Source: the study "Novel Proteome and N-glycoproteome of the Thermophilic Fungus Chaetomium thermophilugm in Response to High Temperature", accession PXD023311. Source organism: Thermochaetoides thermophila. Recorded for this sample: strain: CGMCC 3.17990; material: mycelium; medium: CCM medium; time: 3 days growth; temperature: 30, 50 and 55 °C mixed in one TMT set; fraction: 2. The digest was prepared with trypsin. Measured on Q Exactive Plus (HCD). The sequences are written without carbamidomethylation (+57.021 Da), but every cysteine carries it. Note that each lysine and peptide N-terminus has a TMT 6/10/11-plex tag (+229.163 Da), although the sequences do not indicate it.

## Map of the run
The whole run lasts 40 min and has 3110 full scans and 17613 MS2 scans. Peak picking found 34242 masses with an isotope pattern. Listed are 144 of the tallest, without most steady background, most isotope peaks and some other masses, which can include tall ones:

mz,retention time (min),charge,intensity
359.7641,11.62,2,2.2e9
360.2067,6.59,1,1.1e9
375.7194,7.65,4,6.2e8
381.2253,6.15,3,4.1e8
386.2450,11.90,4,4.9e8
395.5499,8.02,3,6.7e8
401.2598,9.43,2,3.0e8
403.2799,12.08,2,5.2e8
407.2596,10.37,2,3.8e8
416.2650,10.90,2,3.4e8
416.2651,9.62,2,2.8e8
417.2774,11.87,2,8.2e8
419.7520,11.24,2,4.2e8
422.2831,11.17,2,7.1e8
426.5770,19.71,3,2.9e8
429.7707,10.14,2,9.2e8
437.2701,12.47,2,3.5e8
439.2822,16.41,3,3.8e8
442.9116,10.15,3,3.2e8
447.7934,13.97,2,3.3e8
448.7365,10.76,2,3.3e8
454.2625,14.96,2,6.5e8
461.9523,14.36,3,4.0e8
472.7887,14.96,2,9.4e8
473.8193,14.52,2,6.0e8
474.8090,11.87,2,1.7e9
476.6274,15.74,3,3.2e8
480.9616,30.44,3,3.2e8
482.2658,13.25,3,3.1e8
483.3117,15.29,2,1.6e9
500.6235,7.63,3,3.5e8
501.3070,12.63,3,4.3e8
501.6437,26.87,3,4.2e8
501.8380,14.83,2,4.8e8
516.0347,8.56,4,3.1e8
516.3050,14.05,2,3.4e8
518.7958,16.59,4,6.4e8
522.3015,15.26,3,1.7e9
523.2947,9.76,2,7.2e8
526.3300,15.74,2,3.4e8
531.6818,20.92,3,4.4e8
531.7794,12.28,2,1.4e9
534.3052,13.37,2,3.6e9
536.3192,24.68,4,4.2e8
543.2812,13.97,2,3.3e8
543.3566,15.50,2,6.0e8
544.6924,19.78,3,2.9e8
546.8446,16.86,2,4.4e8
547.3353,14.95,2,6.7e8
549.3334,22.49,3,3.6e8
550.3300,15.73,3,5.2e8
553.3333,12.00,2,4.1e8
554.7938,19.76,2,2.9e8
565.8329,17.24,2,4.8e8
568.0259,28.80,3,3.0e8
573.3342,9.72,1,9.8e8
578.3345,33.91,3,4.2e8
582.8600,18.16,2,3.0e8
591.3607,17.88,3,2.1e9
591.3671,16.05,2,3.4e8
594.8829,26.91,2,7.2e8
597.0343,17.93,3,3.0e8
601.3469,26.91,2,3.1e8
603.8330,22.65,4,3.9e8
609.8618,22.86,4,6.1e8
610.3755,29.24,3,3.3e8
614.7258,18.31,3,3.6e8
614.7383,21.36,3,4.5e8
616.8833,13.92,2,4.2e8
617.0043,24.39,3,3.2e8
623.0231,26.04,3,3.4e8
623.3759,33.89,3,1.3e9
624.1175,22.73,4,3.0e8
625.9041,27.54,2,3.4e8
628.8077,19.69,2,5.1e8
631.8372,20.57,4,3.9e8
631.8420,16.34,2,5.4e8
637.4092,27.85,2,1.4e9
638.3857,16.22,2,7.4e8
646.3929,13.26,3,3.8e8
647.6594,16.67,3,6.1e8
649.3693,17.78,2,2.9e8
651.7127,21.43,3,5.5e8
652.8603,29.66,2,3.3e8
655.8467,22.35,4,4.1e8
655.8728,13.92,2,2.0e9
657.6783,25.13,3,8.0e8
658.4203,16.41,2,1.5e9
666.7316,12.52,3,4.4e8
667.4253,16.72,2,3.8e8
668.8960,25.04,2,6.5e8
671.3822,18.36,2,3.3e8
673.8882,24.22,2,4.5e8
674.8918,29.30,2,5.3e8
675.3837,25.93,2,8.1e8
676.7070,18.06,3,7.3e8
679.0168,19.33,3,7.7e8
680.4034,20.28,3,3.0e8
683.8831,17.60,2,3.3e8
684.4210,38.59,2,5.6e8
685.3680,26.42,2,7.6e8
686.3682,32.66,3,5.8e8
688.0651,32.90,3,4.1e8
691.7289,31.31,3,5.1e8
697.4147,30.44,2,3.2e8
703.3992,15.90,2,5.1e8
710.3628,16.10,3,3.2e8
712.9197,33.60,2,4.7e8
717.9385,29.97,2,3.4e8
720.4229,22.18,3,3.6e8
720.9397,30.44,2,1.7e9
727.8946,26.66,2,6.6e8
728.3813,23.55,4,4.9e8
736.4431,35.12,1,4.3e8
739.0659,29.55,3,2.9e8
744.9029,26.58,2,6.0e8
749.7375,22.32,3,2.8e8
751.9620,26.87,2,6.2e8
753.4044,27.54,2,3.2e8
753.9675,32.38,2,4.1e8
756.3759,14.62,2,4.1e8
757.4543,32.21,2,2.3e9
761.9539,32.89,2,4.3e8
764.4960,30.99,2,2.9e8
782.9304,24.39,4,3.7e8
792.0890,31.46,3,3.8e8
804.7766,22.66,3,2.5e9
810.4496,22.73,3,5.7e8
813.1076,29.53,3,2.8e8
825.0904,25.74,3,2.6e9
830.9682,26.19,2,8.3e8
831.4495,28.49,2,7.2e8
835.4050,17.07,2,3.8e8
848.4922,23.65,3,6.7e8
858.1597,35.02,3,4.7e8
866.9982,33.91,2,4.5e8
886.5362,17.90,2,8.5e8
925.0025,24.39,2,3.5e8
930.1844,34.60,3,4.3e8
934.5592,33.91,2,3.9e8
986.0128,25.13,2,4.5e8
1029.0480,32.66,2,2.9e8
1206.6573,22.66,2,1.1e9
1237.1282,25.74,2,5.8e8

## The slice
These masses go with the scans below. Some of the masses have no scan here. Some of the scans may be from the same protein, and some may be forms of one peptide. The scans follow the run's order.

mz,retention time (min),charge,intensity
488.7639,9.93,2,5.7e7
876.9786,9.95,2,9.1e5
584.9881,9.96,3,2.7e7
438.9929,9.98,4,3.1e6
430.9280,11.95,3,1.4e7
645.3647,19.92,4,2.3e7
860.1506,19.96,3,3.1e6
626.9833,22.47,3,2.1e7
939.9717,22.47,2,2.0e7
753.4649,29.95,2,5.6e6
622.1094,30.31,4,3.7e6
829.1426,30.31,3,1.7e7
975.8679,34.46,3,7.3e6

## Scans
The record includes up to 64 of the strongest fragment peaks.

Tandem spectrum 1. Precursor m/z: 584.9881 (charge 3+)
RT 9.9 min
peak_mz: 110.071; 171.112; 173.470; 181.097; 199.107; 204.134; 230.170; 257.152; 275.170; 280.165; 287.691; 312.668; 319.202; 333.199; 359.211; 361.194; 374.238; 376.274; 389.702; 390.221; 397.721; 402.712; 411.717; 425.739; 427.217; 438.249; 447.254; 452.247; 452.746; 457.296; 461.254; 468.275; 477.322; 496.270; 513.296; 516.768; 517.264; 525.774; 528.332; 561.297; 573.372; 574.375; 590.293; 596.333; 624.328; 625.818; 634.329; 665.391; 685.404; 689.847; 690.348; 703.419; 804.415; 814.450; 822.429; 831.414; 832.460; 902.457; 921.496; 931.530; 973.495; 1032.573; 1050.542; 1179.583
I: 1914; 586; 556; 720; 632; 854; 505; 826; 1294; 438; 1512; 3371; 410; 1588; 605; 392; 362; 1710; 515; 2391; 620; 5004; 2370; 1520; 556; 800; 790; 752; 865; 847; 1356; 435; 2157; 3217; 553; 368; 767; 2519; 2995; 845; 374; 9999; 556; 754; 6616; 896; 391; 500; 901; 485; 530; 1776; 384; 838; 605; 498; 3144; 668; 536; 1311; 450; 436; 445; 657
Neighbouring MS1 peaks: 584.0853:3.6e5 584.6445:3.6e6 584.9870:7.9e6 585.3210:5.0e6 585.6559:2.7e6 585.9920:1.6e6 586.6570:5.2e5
Candidate sequences:
#1 EHQPTVEEPTK - 0.99
Protein: Mitochondrial genome maintenance protein MGM101 (CTHT_0044670, G0S960, Chaetomium thermophilum)
Peak annotations:
110.071 → Imm-H
171.112 → internal PT-CO
181.097 → internal PT-H2O
199.107 → internal PT
230.170 → whole tag
287.691 → y3++
312.668 → b3++
359.211 → b1
361.194 → b4++
376.274 → y1
402.712 → b5-H2O++
411.717 → b5++
427.217 → internal PTVE
452.247 → b6-H2O++
452.746 → b6-H2O++ isotope
461.254 → b6++
468.275 → a2
477.322 → y2
496.270 → b2
516.768 → b7-H2O++
517.264 → b7-NH3++
525.774 → b7++
574.375 → y3
590.293 → b8++
596.333 → a3
624.328 → b3
685.404 → y4-H2O
703.419 → y4
804.415 → b5-H2O
814.450 → y5-H2O
822.429 → b5
832.460 → y5
921.496 → b6
931.530 → y6
1032.573 → y7
1050.542 → b7
1179.583 → b8

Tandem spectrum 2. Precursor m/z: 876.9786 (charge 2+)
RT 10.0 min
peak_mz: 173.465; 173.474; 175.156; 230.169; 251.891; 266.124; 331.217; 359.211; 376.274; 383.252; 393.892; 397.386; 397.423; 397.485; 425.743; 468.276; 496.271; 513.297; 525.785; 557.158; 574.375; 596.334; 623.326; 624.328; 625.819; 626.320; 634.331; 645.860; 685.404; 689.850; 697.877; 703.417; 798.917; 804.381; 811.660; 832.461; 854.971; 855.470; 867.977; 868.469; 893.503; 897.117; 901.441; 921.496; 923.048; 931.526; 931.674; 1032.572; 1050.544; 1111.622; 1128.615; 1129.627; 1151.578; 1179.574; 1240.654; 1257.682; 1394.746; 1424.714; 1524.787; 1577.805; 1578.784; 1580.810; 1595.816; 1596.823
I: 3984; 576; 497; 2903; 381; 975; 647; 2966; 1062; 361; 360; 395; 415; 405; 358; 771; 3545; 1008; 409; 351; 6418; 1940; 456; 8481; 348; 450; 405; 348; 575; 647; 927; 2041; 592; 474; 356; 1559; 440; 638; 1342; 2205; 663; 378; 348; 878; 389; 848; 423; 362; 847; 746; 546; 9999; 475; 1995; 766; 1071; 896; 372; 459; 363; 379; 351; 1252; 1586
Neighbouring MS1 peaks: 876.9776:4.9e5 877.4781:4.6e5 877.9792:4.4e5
Same neutral mass as scan 1, in a different charge state and at about the same time. Shared peaks include that scan's b7, b8, y1, y3, y4, y5, y6 and y7.
Candidate sequences:
#1 EHQPTVEEPTK - 0.99
Protein: Mitochondrial genome maintenance protein MGM101 (CTHT_0044670, G0S960, Chaetomium thermophilum)
Peak annotations:
230.169 → whole tag
266.124 → internal HQ
331.217 → a1
359.211 → b1
376.274 → y1
468.276 → a2
496.271 → b2
574.375 → y3
596.334 → a3
624.328 → b3
685.404 → y4-H2O
697.877 → y10++
703.417 → y4
832.461 → y5
867.977 → prec-H2O++
868.469 → prec-NH3++
893.503 → a6
921.496 → b6
931.526 → y6
1032.572 → y7
1050.544 → b7
1111.622 → y8-H2O
1129.627 → y8
1151.578 → a8
1179.574 → b8
1240.654 → y9-NH3
1257.682 → y9
1394.746 → y10

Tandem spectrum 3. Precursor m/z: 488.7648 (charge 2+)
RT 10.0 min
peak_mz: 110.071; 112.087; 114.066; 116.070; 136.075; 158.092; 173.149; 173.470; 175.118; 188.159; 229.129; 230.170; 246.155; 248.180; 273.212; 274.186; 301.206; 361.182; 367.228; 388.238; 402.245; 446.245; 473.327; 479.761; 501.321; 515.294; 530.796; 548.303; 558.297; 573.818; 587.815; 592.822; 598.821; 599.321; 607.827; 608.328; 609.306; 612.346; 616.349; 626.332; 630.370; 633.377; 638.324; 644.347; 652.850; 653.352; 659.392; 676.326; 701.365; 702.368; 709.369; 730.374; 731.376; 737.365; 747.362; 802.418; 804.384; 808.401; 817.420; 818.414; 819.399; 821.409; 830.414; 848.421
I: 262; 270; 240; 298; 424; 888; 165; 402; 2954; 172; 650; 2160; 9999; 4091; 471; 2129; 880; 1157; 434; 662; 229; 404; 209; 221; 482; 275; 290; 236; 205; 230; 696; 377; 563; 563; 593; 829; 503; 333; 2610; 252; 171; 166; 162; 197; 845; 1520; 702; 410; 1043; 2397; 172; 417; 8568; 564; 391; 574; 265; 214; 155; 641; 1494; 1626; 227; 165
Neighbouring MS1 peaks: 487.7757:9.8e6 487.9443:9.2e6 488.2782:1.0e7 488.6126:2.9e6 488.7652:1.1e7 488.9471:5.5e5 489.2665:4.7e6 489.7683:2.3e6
Candidate sequences:
#1 ASLDDAR - 0.99
Protein: MICOS complex subunit MIC60 (CTHT_0073820, G0SHY5, Chaetomium thermophilum)
Peak annotations:
112.087 → Imm-R-NH3
158.092 → y1-NH3
175.118 → y1
229.129 → y2-NH3
230.170 → whole tag
246.155 → y2
273.212 → a1
301.206 → b1
361.182 → y3
388.238 → b2
473.327 → a3
479.761 → prec-H2O++
501.321 → b3
616.349 → b4
676.326 → y6
731.376 → b5
802.418 → b6

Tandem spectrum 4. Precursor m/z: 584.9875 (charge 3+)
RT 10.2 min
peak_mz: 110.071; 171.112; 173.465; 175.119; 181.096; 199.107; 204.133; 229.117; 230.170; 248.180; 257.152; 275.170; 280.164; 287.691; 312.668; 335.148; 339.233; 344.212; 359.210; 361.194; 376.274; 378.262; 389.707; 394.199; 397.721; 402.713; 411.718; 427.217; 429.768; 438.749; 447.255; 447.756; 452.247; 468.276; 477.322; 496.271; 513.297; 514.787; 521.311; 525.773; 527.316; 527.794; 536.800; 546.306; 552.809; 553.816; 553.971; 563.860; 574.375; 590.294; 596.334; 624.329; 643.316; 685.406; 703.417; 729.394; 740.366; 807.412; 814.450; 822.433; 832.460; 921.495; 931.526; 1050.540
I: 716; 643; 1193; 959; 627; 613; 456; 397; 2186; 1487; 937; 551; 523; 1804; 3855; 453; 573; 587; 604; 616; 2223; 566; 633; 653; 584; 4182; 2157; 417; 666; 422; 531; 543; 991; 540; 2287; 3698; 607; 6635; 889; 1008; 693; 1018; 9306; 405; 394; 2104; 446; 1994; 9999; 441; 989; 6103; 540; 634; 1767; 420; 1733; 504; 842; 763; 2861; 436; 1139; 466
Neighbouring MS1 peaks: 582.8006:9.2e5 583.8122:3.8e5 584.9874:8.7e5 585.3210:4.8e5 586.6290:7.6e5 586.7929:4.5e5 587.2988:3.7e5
Same precursor as scan 1 and at about the same time. Recurring here: that scan's b8++, y1, y2, y3, y3++, y4, y5 and y6.
Candidate sequences:
#1 EHQPTVEEPTK - 0.99
Protein: Mitochondrial genome maintenance protein MGM101 (CTHT_0044670, G0S960, Chaetomium thermophilum)
Peak annotations:
110.071 → Imm-H
171.112 → internal PT-CO
181.096 → internal PT-H2O
199.107 → internal PT
229.117 → internal VE
230.170 → whole tag
287.691 → y3++
312.668 → b3++
359.210 → b1
361.194 → b4++
376.274 → y1
402.713 → b5-H2O++
411.718 → b5++
427.217 → internal PTVE
452.247 → b6-H2O++
468.276 → a2
477.322 → y2
496.271 → b2
525.773 → b7++
574.375 → y3
590.294 → b8++
596.334 → a3
624.329 → b3
685.406 → y4-H2O
703.417 → y4
814.450 → y5-H2O
822.433 → b5
832.460 → y5
921.495 → b6
931.526 → y6
1050.540 → b7

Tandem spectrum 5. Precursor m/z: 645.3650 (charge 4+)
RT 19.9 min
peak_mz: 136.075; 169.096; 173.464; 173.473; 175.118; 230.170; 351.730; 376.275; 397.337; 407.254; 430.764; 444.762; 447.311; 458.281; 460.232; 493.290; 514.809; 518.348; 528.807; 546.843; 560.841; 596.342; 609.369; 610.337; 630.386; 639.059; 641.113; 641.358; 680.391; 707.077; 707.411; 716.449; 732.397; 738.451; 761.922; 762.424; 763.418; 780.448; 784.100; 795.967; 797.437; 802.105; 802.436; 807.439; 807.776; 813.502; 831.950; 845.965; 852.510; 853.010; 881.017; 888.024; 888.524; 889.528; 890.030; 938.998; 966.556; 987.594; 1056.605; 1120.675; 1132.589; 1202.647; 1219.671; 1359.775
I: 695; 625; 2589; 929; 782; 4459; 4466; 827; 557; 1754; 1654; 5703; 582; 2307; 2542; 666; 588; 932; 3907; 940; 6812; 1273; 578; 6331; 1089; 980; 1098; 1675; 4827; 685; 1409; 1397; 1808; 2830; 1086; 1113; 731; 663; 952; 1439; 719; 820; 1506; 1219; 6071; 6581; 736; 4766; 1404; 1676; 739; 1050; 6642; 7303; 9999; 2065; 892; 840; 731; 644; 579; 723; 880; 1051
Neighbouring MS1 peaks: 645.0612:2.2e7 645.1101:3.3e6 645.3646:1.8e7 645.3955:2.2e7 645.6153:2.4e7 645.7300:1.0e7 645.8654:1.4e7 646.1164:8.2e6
Candidate sequences:
#1 KDGEPAYPFQAVKPMGR - 0.99
Protein: Mitochondrial genome maintenance protein MGM101 (CTHT_0044670, G0S960, Chaetomium thermophilum)
Peak annotations:
136.075 → Imm-Y
169.096 → internal PA
175.118 → y1
230.170 → whole tag
351.730 → b2++
444.762 → b4++
460.232 → y4
493.290 → b5++
528.807 → b6++
610.337 → b7++
641.113 → prec-NH3++++
641.358 → prec-NH3++++ isotope
680.391 → y10++
707.077 → b13+++
707.411 → b13+++ isotope
732.397 → b9++
761.922 → y11++
762.424 → y11++ isotope
797.437 → y12++
802.105 → b16+++
802.436 → b16+++ isotope
831.950 → b11++
845.965 → y13++
888.524 → b4
889.528 → b4 isotope
938.998 → y15++
987.594 → y7
1056.605 → b6
1219.671 → b7
1359.775 → y10
Probably co-isolated: LDGTFKPPTAAK, 3+, precursor 645.06. Ions: y1 376.275, y2 447.311, b2 458.281, y3 518.348, y5 716.449, b5 763.418, y6 813.502, b6 1120.675

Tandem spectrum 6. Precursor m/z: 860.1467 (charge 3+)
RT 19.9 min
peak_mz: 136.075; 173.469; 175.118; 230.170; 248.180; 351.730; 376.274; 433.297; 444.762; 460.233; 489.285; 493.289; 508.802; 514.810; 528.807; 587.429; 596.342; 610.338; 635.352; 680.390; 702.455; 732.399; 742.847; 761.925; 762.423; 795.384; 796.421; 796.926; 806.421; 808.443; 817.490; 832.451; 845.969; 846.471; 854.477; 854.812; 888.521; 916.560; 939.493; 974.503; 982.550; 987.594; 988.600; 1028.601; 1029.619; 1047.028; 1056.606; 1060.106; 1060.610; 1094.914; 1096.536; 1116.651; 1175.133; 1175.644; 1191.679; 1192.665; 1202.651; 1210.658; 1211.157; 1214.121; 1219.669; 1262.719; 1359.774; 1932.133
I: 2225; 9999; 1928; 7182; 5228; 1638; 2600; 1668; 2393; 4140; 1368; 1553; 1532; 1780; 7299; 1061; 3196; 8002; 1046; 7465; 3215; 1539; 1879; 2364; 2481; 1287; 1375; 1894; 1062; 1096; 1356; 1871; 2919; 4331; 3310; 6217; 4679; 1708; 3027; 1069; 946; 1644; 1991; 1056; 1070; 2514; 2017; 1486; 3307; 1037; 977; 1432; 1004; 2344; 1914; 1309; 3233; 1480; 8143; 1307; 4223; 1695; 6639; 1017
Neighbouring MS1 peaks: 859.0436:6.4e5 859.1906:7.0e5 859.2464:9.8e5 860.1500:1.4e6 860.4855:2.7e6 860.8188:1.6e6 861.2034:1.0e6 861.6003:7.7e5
The same neutral mass as scan 5, at another charge and at about the same time. Shared peaks include scan 5's b9++, y1, y4, y7, y10, y10++, y11++ and y13++.
Candidate sequences:
#1 KDGEPAYPFQAVKPMGR - 0.99
Protein: Mitochondrial genome maintenance protein MGM101 (CTHT_0044670, G0S960, Chaetomium thermophilum)
Peak annotations:
136.075 → Imm-Y
175.118 → y1
230.170 → whole tag
351.730 → b2++
444.762 → b4++
460.233 → y4
493.289 → b5++
528.807 → b6++
587.429 → b1
610.338 → b7++
680.390 → y10++
702.455 → b2
732.399 → b9++
761.925 → y11++
762.423 → y11++ isotope
796.421 → b10++
796.926 → b10++ isotope
817.490 → y5
845.969 → y13++
846.471 → y13++ isotope
854.477 → prec-NH3+++
854.812 → prec-NH3+++ isotope
888.521 → b4
916.560 → y6
987.594 → y7
988.600 → y7 isotope
1056.606 → b6
1060.106 → b13++
1060.610 → b13++ isotope
1191.679 → a7
1219.669 → b7
1262.719 → y9
1359.774 → y10

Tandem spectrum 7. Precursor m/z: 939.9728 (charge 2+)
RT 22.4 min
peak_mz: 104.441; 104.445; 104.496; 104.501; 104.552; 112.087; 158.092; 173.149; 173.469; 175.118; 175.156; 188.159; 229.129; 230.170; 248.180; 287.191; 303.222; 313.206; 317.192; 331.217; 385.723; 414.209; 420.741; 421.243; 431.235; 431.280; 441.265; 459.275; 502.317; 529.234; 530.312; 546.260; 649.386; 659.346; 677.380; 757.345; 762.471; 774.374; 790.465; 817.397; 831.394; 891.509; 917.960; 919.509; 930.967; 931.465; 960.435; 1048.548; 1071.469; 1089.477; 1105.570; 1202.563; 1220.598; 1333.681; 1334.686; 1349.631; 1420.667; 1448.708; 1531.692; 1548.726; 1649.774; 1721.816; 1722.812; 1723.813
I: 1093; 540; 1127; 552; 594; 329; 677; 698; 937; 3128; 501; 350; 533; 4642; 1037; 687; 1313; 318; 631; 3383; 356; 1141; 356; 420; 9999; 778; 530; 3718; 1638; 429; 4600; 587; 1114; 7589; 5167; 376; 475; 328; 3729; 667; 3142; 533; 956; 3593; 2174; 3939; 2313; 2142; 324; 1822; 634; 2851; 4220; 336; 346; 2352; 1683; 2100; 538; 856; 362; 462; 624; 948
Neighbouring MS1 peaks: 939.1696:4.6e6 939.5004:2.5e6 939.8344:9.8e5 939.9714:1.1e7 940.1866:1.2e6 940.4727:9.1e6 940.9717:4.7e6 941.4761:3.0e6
Candidate sequences:
#1 TQAFLEEGDLDNAAR - 0.99
Protein: MICOS complex subunit MIC60 (CTHT_0073820, G0SHY5, Chaetomium thermophilum)
Peak annotations:
112.087 → Imm-R-NH3
158.092 → y1-NH3
175.118 → y1
229.129 → y2-NH3
230.170 → whole tag
303.222 → a1
317.192 → y3
331.217 → b1
414.209 → y4-NH3
431.235 → y4
431.280 → a2
441.265 → b2-H2O
459.275 → b2
502.317 → a3
529.234 → y5-NH3
530.312 → b3
546.260 → y5
649.386 → a4
659.346 → y6
677.380 → b4
757.345 → y7-NH3
762.471 → a5
774.374 → y7
790.465 → b5
831.394 → y8
891.509 → a6
919.509 → b6
930.967 → prec-H2O++
931.465 → prec-NH3++
960.435 → y9
1048.548 → b7
1071.469 → y10-H2O
1089.477 → y10
1105.570 → b8
1202.563 → y11
1220.598 → b9
1333.681 → b10
1334.686 → b10 isotope
1349.631 → y12
1420.667 → y13
1448.708 → b11
1531.692 → y14-NH3
1548.726 → y14

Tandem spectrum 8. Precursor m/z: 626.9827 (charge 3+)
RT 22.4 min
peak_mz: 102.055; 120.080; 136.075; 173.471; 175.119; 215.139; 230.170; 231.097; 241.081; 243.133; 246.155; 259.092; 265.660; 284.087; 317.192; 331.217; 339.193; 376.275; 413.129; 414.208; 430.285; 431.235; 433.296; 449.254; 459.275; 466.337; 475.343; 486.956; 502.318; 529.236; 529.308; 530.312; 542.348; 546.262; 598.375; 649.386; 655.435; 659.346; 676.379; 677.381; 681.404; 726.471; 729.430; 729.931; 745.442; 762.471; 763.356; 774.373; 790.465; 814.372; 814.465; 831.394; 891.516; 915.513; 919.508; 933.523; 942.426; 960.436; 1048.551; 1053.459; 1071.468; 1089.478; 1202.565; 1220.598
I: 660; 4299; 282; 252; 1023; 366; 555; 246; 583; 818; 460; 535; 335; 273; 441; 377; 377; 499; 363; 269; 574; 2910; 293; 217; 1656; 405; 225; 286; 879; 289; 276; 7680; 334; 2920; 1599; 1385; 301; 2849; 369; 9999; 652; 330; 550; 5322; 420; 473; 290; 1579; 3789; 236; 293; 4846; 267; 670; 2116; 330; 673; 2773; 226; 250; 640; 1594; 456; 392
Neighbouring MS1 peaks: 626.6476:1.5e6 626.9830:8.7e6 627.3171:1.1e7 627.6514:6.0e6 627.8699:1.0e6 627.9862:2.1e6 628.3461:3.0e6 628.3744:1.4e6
The same neutral mass as scan 7, in a different charge state and at about the same time. Shared peaks include scan 7's y4, y5, y6, y7, y8, y9, y10 and y11.
Candidate sequences:
#1 TQAFLEEGDLDNAAR - 0.99
Protein: MICOS complex subunit MIC60 (CTHT_0073820, G0SHY5, Chaetomium thermophilum)
Peak annotations:
102.055 → Imm-E
120.080 → Imm-F
175.119 → y1
215.139 → internal LE-CO
230.170 → whole tag
231.097 → internal EE-CO
241.081 → internal EE-H2O
243.133 → internal LE
246.155 → y2
259.092 → internal EE
317.192 → y3
331.217 → b1
414.208 → y4-NH3
431.235 → y4
459.275 → b2
502.318 → a3
529.236 → y5-NH3
530.312 → b3
546.262 → y5
649.386 → a4
659.346 → y6
677.381 → b4
762.471 → a5
774.373 → y7
790.465 → b5
814.372 → y8-NH3
831.394 → y8
891.516 → a6
919.508 → b6
942.426 → y9-H2O
960.436 → y9
1048.551 → b7
1071.468 → y10-H2O
1089.478 → y10
1202.565 → y11
1220.598 → b9

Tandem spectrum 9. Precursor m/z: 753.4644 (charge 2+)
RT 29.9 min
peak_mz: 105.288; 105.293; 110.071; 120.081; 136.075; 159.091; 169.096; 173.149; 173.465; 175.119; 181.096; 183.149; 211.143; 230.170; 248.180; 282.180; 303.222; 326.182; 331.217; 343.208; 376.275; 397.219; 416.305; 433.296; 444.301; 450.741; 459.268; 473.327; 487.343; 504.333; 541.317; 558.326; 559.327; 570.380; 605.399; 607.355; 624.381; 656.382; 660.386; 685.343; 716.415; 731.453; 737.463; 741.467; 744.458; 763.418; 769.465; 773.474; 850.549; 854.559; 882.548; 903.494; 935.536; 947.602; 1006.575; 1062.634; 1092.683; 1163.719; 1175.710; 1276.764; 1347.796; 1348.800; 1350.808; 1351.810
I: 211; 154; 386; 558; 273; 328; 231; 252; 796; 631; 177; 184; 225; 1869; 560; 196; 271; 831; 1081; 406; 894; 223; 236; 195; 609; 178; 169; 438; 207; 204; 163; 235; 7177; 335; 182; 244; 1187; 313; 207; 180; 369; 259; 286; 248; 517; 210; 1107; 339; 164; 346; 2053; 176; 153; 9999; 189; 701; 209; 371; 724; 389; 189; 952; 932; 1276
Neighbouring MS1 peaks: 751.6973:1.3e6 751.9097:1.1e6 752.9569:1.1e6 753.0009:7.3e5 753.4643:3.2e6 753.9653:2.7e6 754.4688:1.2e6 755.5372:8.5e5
Candidate sequences:
#1 TLDPLLPLAPAR - 0.99
Protein: Hypercellular protein hypA-like protein (CTHT_0028180, G0S7H7, Chaetomium thermophilum)
Peak annotations:
169.096 → internal AP
175.119 → y1
183.149 → internal PL-CO
211.143 → internal PL
230.170 → whole tag
282.180 → internal PLA
303.222 → a1
326.182 → y3-NH3
331.217 → b1
343.208 → y3
397.219 → y4-NH3
416.305 → a2
444.301 → b2
541.317 → b3-H2O
559.327 → b3
605.399 → internal PLLPLA
607.355 → y6-NH3
624.381 → y6
656.382 → b4
737.463 → y7
741.467 → a5
744.458 → prec-H2O++
769.465 → b5
850.549 → y8
882.548 → b6
947.602 → y9
1062.634 → y10
1092.683 → b8
1163.719 → b9
1175.710 → y11

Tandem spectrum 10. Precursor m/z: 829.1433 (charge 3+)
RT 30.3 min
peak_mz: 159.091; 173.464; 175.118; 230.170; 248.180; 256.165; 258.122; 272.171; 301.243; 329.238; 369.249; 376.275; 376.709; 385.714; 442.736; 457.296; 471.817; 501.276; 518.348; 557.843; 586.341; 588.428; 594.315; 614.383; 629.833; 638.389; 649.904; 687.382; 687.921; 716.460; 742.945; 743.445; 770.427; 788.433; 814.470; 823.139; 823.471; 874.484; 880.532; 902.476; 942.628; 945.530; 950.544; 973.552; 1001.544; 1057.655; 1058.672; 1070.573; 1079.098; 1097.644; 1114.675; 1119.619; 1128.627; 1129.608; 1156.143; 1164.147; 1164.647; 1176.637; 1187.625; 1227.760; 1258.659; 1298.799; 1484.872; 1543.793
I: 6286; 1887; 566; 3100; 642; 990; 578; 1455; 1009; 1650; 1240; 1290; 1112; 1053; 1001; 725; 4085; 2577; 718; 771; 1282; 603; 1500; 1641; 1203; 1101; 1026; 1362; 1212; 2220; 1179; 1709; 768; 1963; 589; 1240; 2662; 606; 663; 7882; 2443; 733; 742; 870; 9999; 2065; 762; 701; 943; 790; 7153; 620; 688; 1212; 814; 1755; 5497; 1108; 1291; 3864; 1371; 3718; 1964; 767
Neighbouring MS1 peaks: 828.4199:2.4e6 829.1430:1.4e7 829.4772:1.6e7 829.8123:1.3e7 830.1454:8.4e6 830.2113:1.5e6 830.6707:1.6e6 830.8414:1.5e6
Candidate sequences:
#1 VQETTNVWALGDIISKPR - 0.99
Protein: Putative FAD binding protein (CTHT_0038400, G0S8K4, Chaetomium thermophilum)
Peak annotations:
159.091 → Imm-W
175.118 → y1
230.170 → whole tag
258.122 → internal WA
272.171 → y2
301.243 → a1
329.238 → b1
457.296 → b2
471.817 → y6++
557.843 → y8++
586.341 → b3
614.383 → y9++
649.904 → y10++
687.382 → b4
716.460 → y4
742.945 → y11++
743.445 → y11++ isotope
770.427 → b5-H2O
788.433 → b5
823.139 → prec-H2O+++
823.471 → prec-NH3+++
874.484 → a6
902.476 → b6
942.628 → y6
950.544 → y15++
973.552 → a7
1001.544 → b7
1057.655 → y7
1070.573 → y17-NH3++
1079.098 → y17++
1097.644 → y8-NH3
1114.675 → y8
1156.143 → b17++
1187.625 → b8
1227.760 → y9
1258.659 → b9
1298.799 → y10
1484.872 → y11
1543.793 → b12

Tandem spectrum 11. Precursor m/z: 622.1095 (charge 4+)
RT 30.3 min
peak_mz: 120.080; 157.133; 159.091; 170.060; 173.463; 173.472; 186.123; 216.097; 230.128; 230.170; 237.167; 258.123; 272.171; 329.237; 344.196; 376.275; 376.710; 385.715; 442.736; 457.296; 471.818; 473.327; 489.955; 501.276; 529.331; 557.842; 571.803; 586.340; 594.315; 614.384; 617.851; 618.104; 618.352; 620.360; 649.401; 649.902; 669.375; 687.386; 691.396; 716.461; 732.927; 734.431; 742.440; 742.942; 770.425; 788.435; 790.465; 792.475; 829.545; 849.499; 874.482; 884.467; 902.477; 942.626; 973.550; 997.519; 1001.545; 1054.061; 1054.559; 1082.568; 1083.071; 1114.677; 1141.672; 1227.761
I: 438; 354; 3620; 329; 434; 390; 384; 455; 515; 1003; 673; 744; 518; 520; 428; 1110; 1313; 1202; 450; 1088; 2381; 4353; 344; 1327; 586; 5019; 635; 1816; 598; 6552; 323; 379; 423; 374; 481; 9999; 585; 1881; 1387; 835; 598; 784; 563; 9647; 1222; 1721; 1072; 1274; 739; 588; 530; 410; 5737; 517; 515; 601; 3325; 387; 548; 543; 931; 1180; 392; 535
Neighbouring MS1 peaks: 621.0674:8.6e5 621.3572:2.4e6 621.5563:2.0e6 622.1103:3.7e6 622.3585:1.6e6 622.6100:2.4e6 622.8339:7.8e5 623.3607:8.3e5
The same neutral mass as scan 10, in a different charge state and at about the same time. The peaks in common include scan 10's y6, y6++, y8, y8++, y9, y9++, y10++ and y11++.
Candidate sequences:
#1 VQETTNVWALGDIISKPR - 0.99
Protein: Putative FAD binding protein (CTHT_0038400, G0S8K4, Chaetomium thermophilum)
Peak annotations:
159.091 → Imm-W
216.097 → internal TN
230.128 → internal WA-CO
230.170 → whole tag
258.123 → internal WA
272.171 → y2
329.237 → b1
457.296 → b2
471.818 → y6++
529.331 → y7++
557.842 → y8++
586.340 → b3
614.384 → y9++
617.851 → prec-NH3++++
618.104 → prec-NH3++++ isotope
618.352 → prec-NH3++++ 2nd isotope
649.902 → y10++
669.375 → b4-H2O
687.386 → b4
716.461 → y4
734.431 → y11-NH3++
742.942 → y11++
770.425 → b5-H2O
788.435 → b5
792.475 → y12++
829.545 → y5
849.499 → y13++
874.482 → a6
884.467 → b6-H2O
902.477 → b6
942.626 → y6
973.550 → a7
1001.545 → b7
1114.677 → y8
1227.761 → y9

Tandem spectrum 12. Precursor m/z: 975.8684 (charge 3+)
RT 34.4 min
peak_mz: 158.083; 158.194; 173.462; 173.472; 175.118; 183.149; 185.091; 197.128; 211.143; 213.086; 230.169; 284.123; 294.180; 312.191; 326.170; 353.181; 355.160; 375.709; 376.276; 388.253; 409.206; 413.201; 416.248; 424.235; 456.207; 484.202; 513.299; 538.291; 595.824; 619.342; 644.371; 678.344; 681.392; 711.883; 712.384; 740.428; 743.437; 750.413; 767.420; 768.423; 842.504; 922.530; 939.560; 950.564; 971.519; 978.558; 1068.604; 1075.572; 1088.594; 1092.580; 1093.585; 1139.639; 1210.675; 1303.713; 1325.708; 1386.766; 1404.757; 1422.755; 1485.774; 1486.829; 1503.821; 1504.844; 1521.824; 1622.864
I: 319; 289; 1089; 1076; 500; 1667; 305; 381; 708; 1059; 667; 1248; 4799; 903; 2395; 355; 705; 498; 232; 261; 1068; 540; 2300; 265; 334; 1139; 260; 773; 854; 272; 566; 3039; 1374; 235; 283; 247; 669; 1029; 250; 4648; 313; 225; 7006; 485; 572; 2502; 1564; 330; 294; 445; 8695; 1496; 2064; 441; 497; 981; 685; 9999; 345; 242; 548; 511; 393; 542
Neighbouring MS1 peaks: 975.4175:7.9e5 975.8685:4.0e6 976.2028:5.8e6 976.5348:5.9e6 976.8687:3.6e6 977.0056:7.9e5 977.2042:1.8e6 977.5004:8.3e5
Candidate sequences:
#1 WPPASPIDPITVPDAAEPVVQELVR - 0.99
Protein: MICOS complex subunit MIC60 (CTHT_0073820, G0SHY5, Chaetomium thermophilum)
Peak annotations:
175.118 → y1
183.149 → internal PI-CO
185.091 → internal SP
197.128 → internal VP
211.143 → internal PI
213.086 → internal DP
230.169 → whole tag
284.123 → internal PDA
294.180 → internal PIT-H2O
312.191 → internal PIT
326.170 → internal PID
353.181 → internal PPAS
355.160 → internal PDAA
388.253 → a1
413.201 → internal SPID
416.248 → b1
484.202 → internal PDAAE
513.299 → b2
644.371 → y5
681.392 → b4
711.883 → y13++
712.384 → y13++ isotope
740.428 → a5
743.437 → y6
750.413 → b5-H2O
768.423 → b5
842.504 → y7
922.530 → y8-NH3
939.560 → y8
950.564 → a7
978.558 → b7
1068.604 → y9
1075.572 → b8-H2O
1093.585 → b8
1139.639 → y10
1210.675 → y11
1303.713 → b10
1325.708 → y12
1386.766 → b11-H2O
1404.757 → b11
1422.755 → y13
1503.821 → b12
1521.824 → y14
1622.864 → y15

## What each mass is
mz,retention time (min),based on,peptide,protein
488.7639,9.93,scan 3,ASLDDAR,MICOS complex subunit MIC60 (G0SHY5)
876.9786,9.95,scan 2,EHQPTVEEPTK,Mitochondrial genome maintenance protein MGM101 (G0S960)
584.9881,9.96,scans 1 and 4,EHQPTVEEPTK,Mitochondrial genome maintenance protein MGM101 (G0S960)
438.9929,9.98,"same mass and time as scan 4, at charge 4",EHQPTVEEPTK,Mitochondrial genome maintenance protein MGM101 (G0S960)
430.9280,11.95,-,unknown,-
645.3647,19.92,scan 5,KDGEPAYPFQAVKPMGR,Mitochondrial genome maintenance protein MGM101 (G0S960)
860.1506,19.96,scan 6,KDGEPAYPFQAVKPMGR,Mitochondrial genome maintenance protein MGM101 (G0S960)
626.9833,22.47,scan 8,TQAFLEEGDLDNAAR,MICOS complex subunit MIC60 (G0SHY5)
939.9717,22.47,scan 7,TQAFLEEGDLDNAAR,MICOS complex subunit MIC60 (G0SHY5)
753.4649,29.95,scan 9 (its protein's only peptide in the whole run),TLDPLLPLAPAR,Hypercellular protein hypA-like protein (G0S7H7) (rests on one peptide)
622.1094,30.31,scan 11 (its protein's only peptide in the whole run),VQETTNVWALGDIISKPR,Putative FAD binding protein (G0S8K4) (rests on one peptide)
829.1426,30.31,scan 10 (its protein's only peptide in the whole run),VQETTNVWALGDIISKPR,Putative FAD binding protein (G0S8K4) (rests on one peptide)
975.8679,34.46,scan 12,WPPASPIDPITVPDAAEPVVQELVR,MICOS complex subunit MIC60 (G0SHY5)

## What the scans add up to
- Scans 1, 2, 4, 5 and 6: 2 peptides of Mitochondrial genome maintenance protein MGM101 (CTHT_0044670, G0S960, Chaetomium thermophilum). These scans cover residues 8-18 and 431-447 of its 447 residues.
- Scans 3, 7, 8 and 12: 3 peptides of MICOS complex subunit MIC60 (CTHT_0073820, G0SHY5, Chaetomium thermophilum). These scans cover residues 308-332, 519-525 and 632-646 of its 693 residues.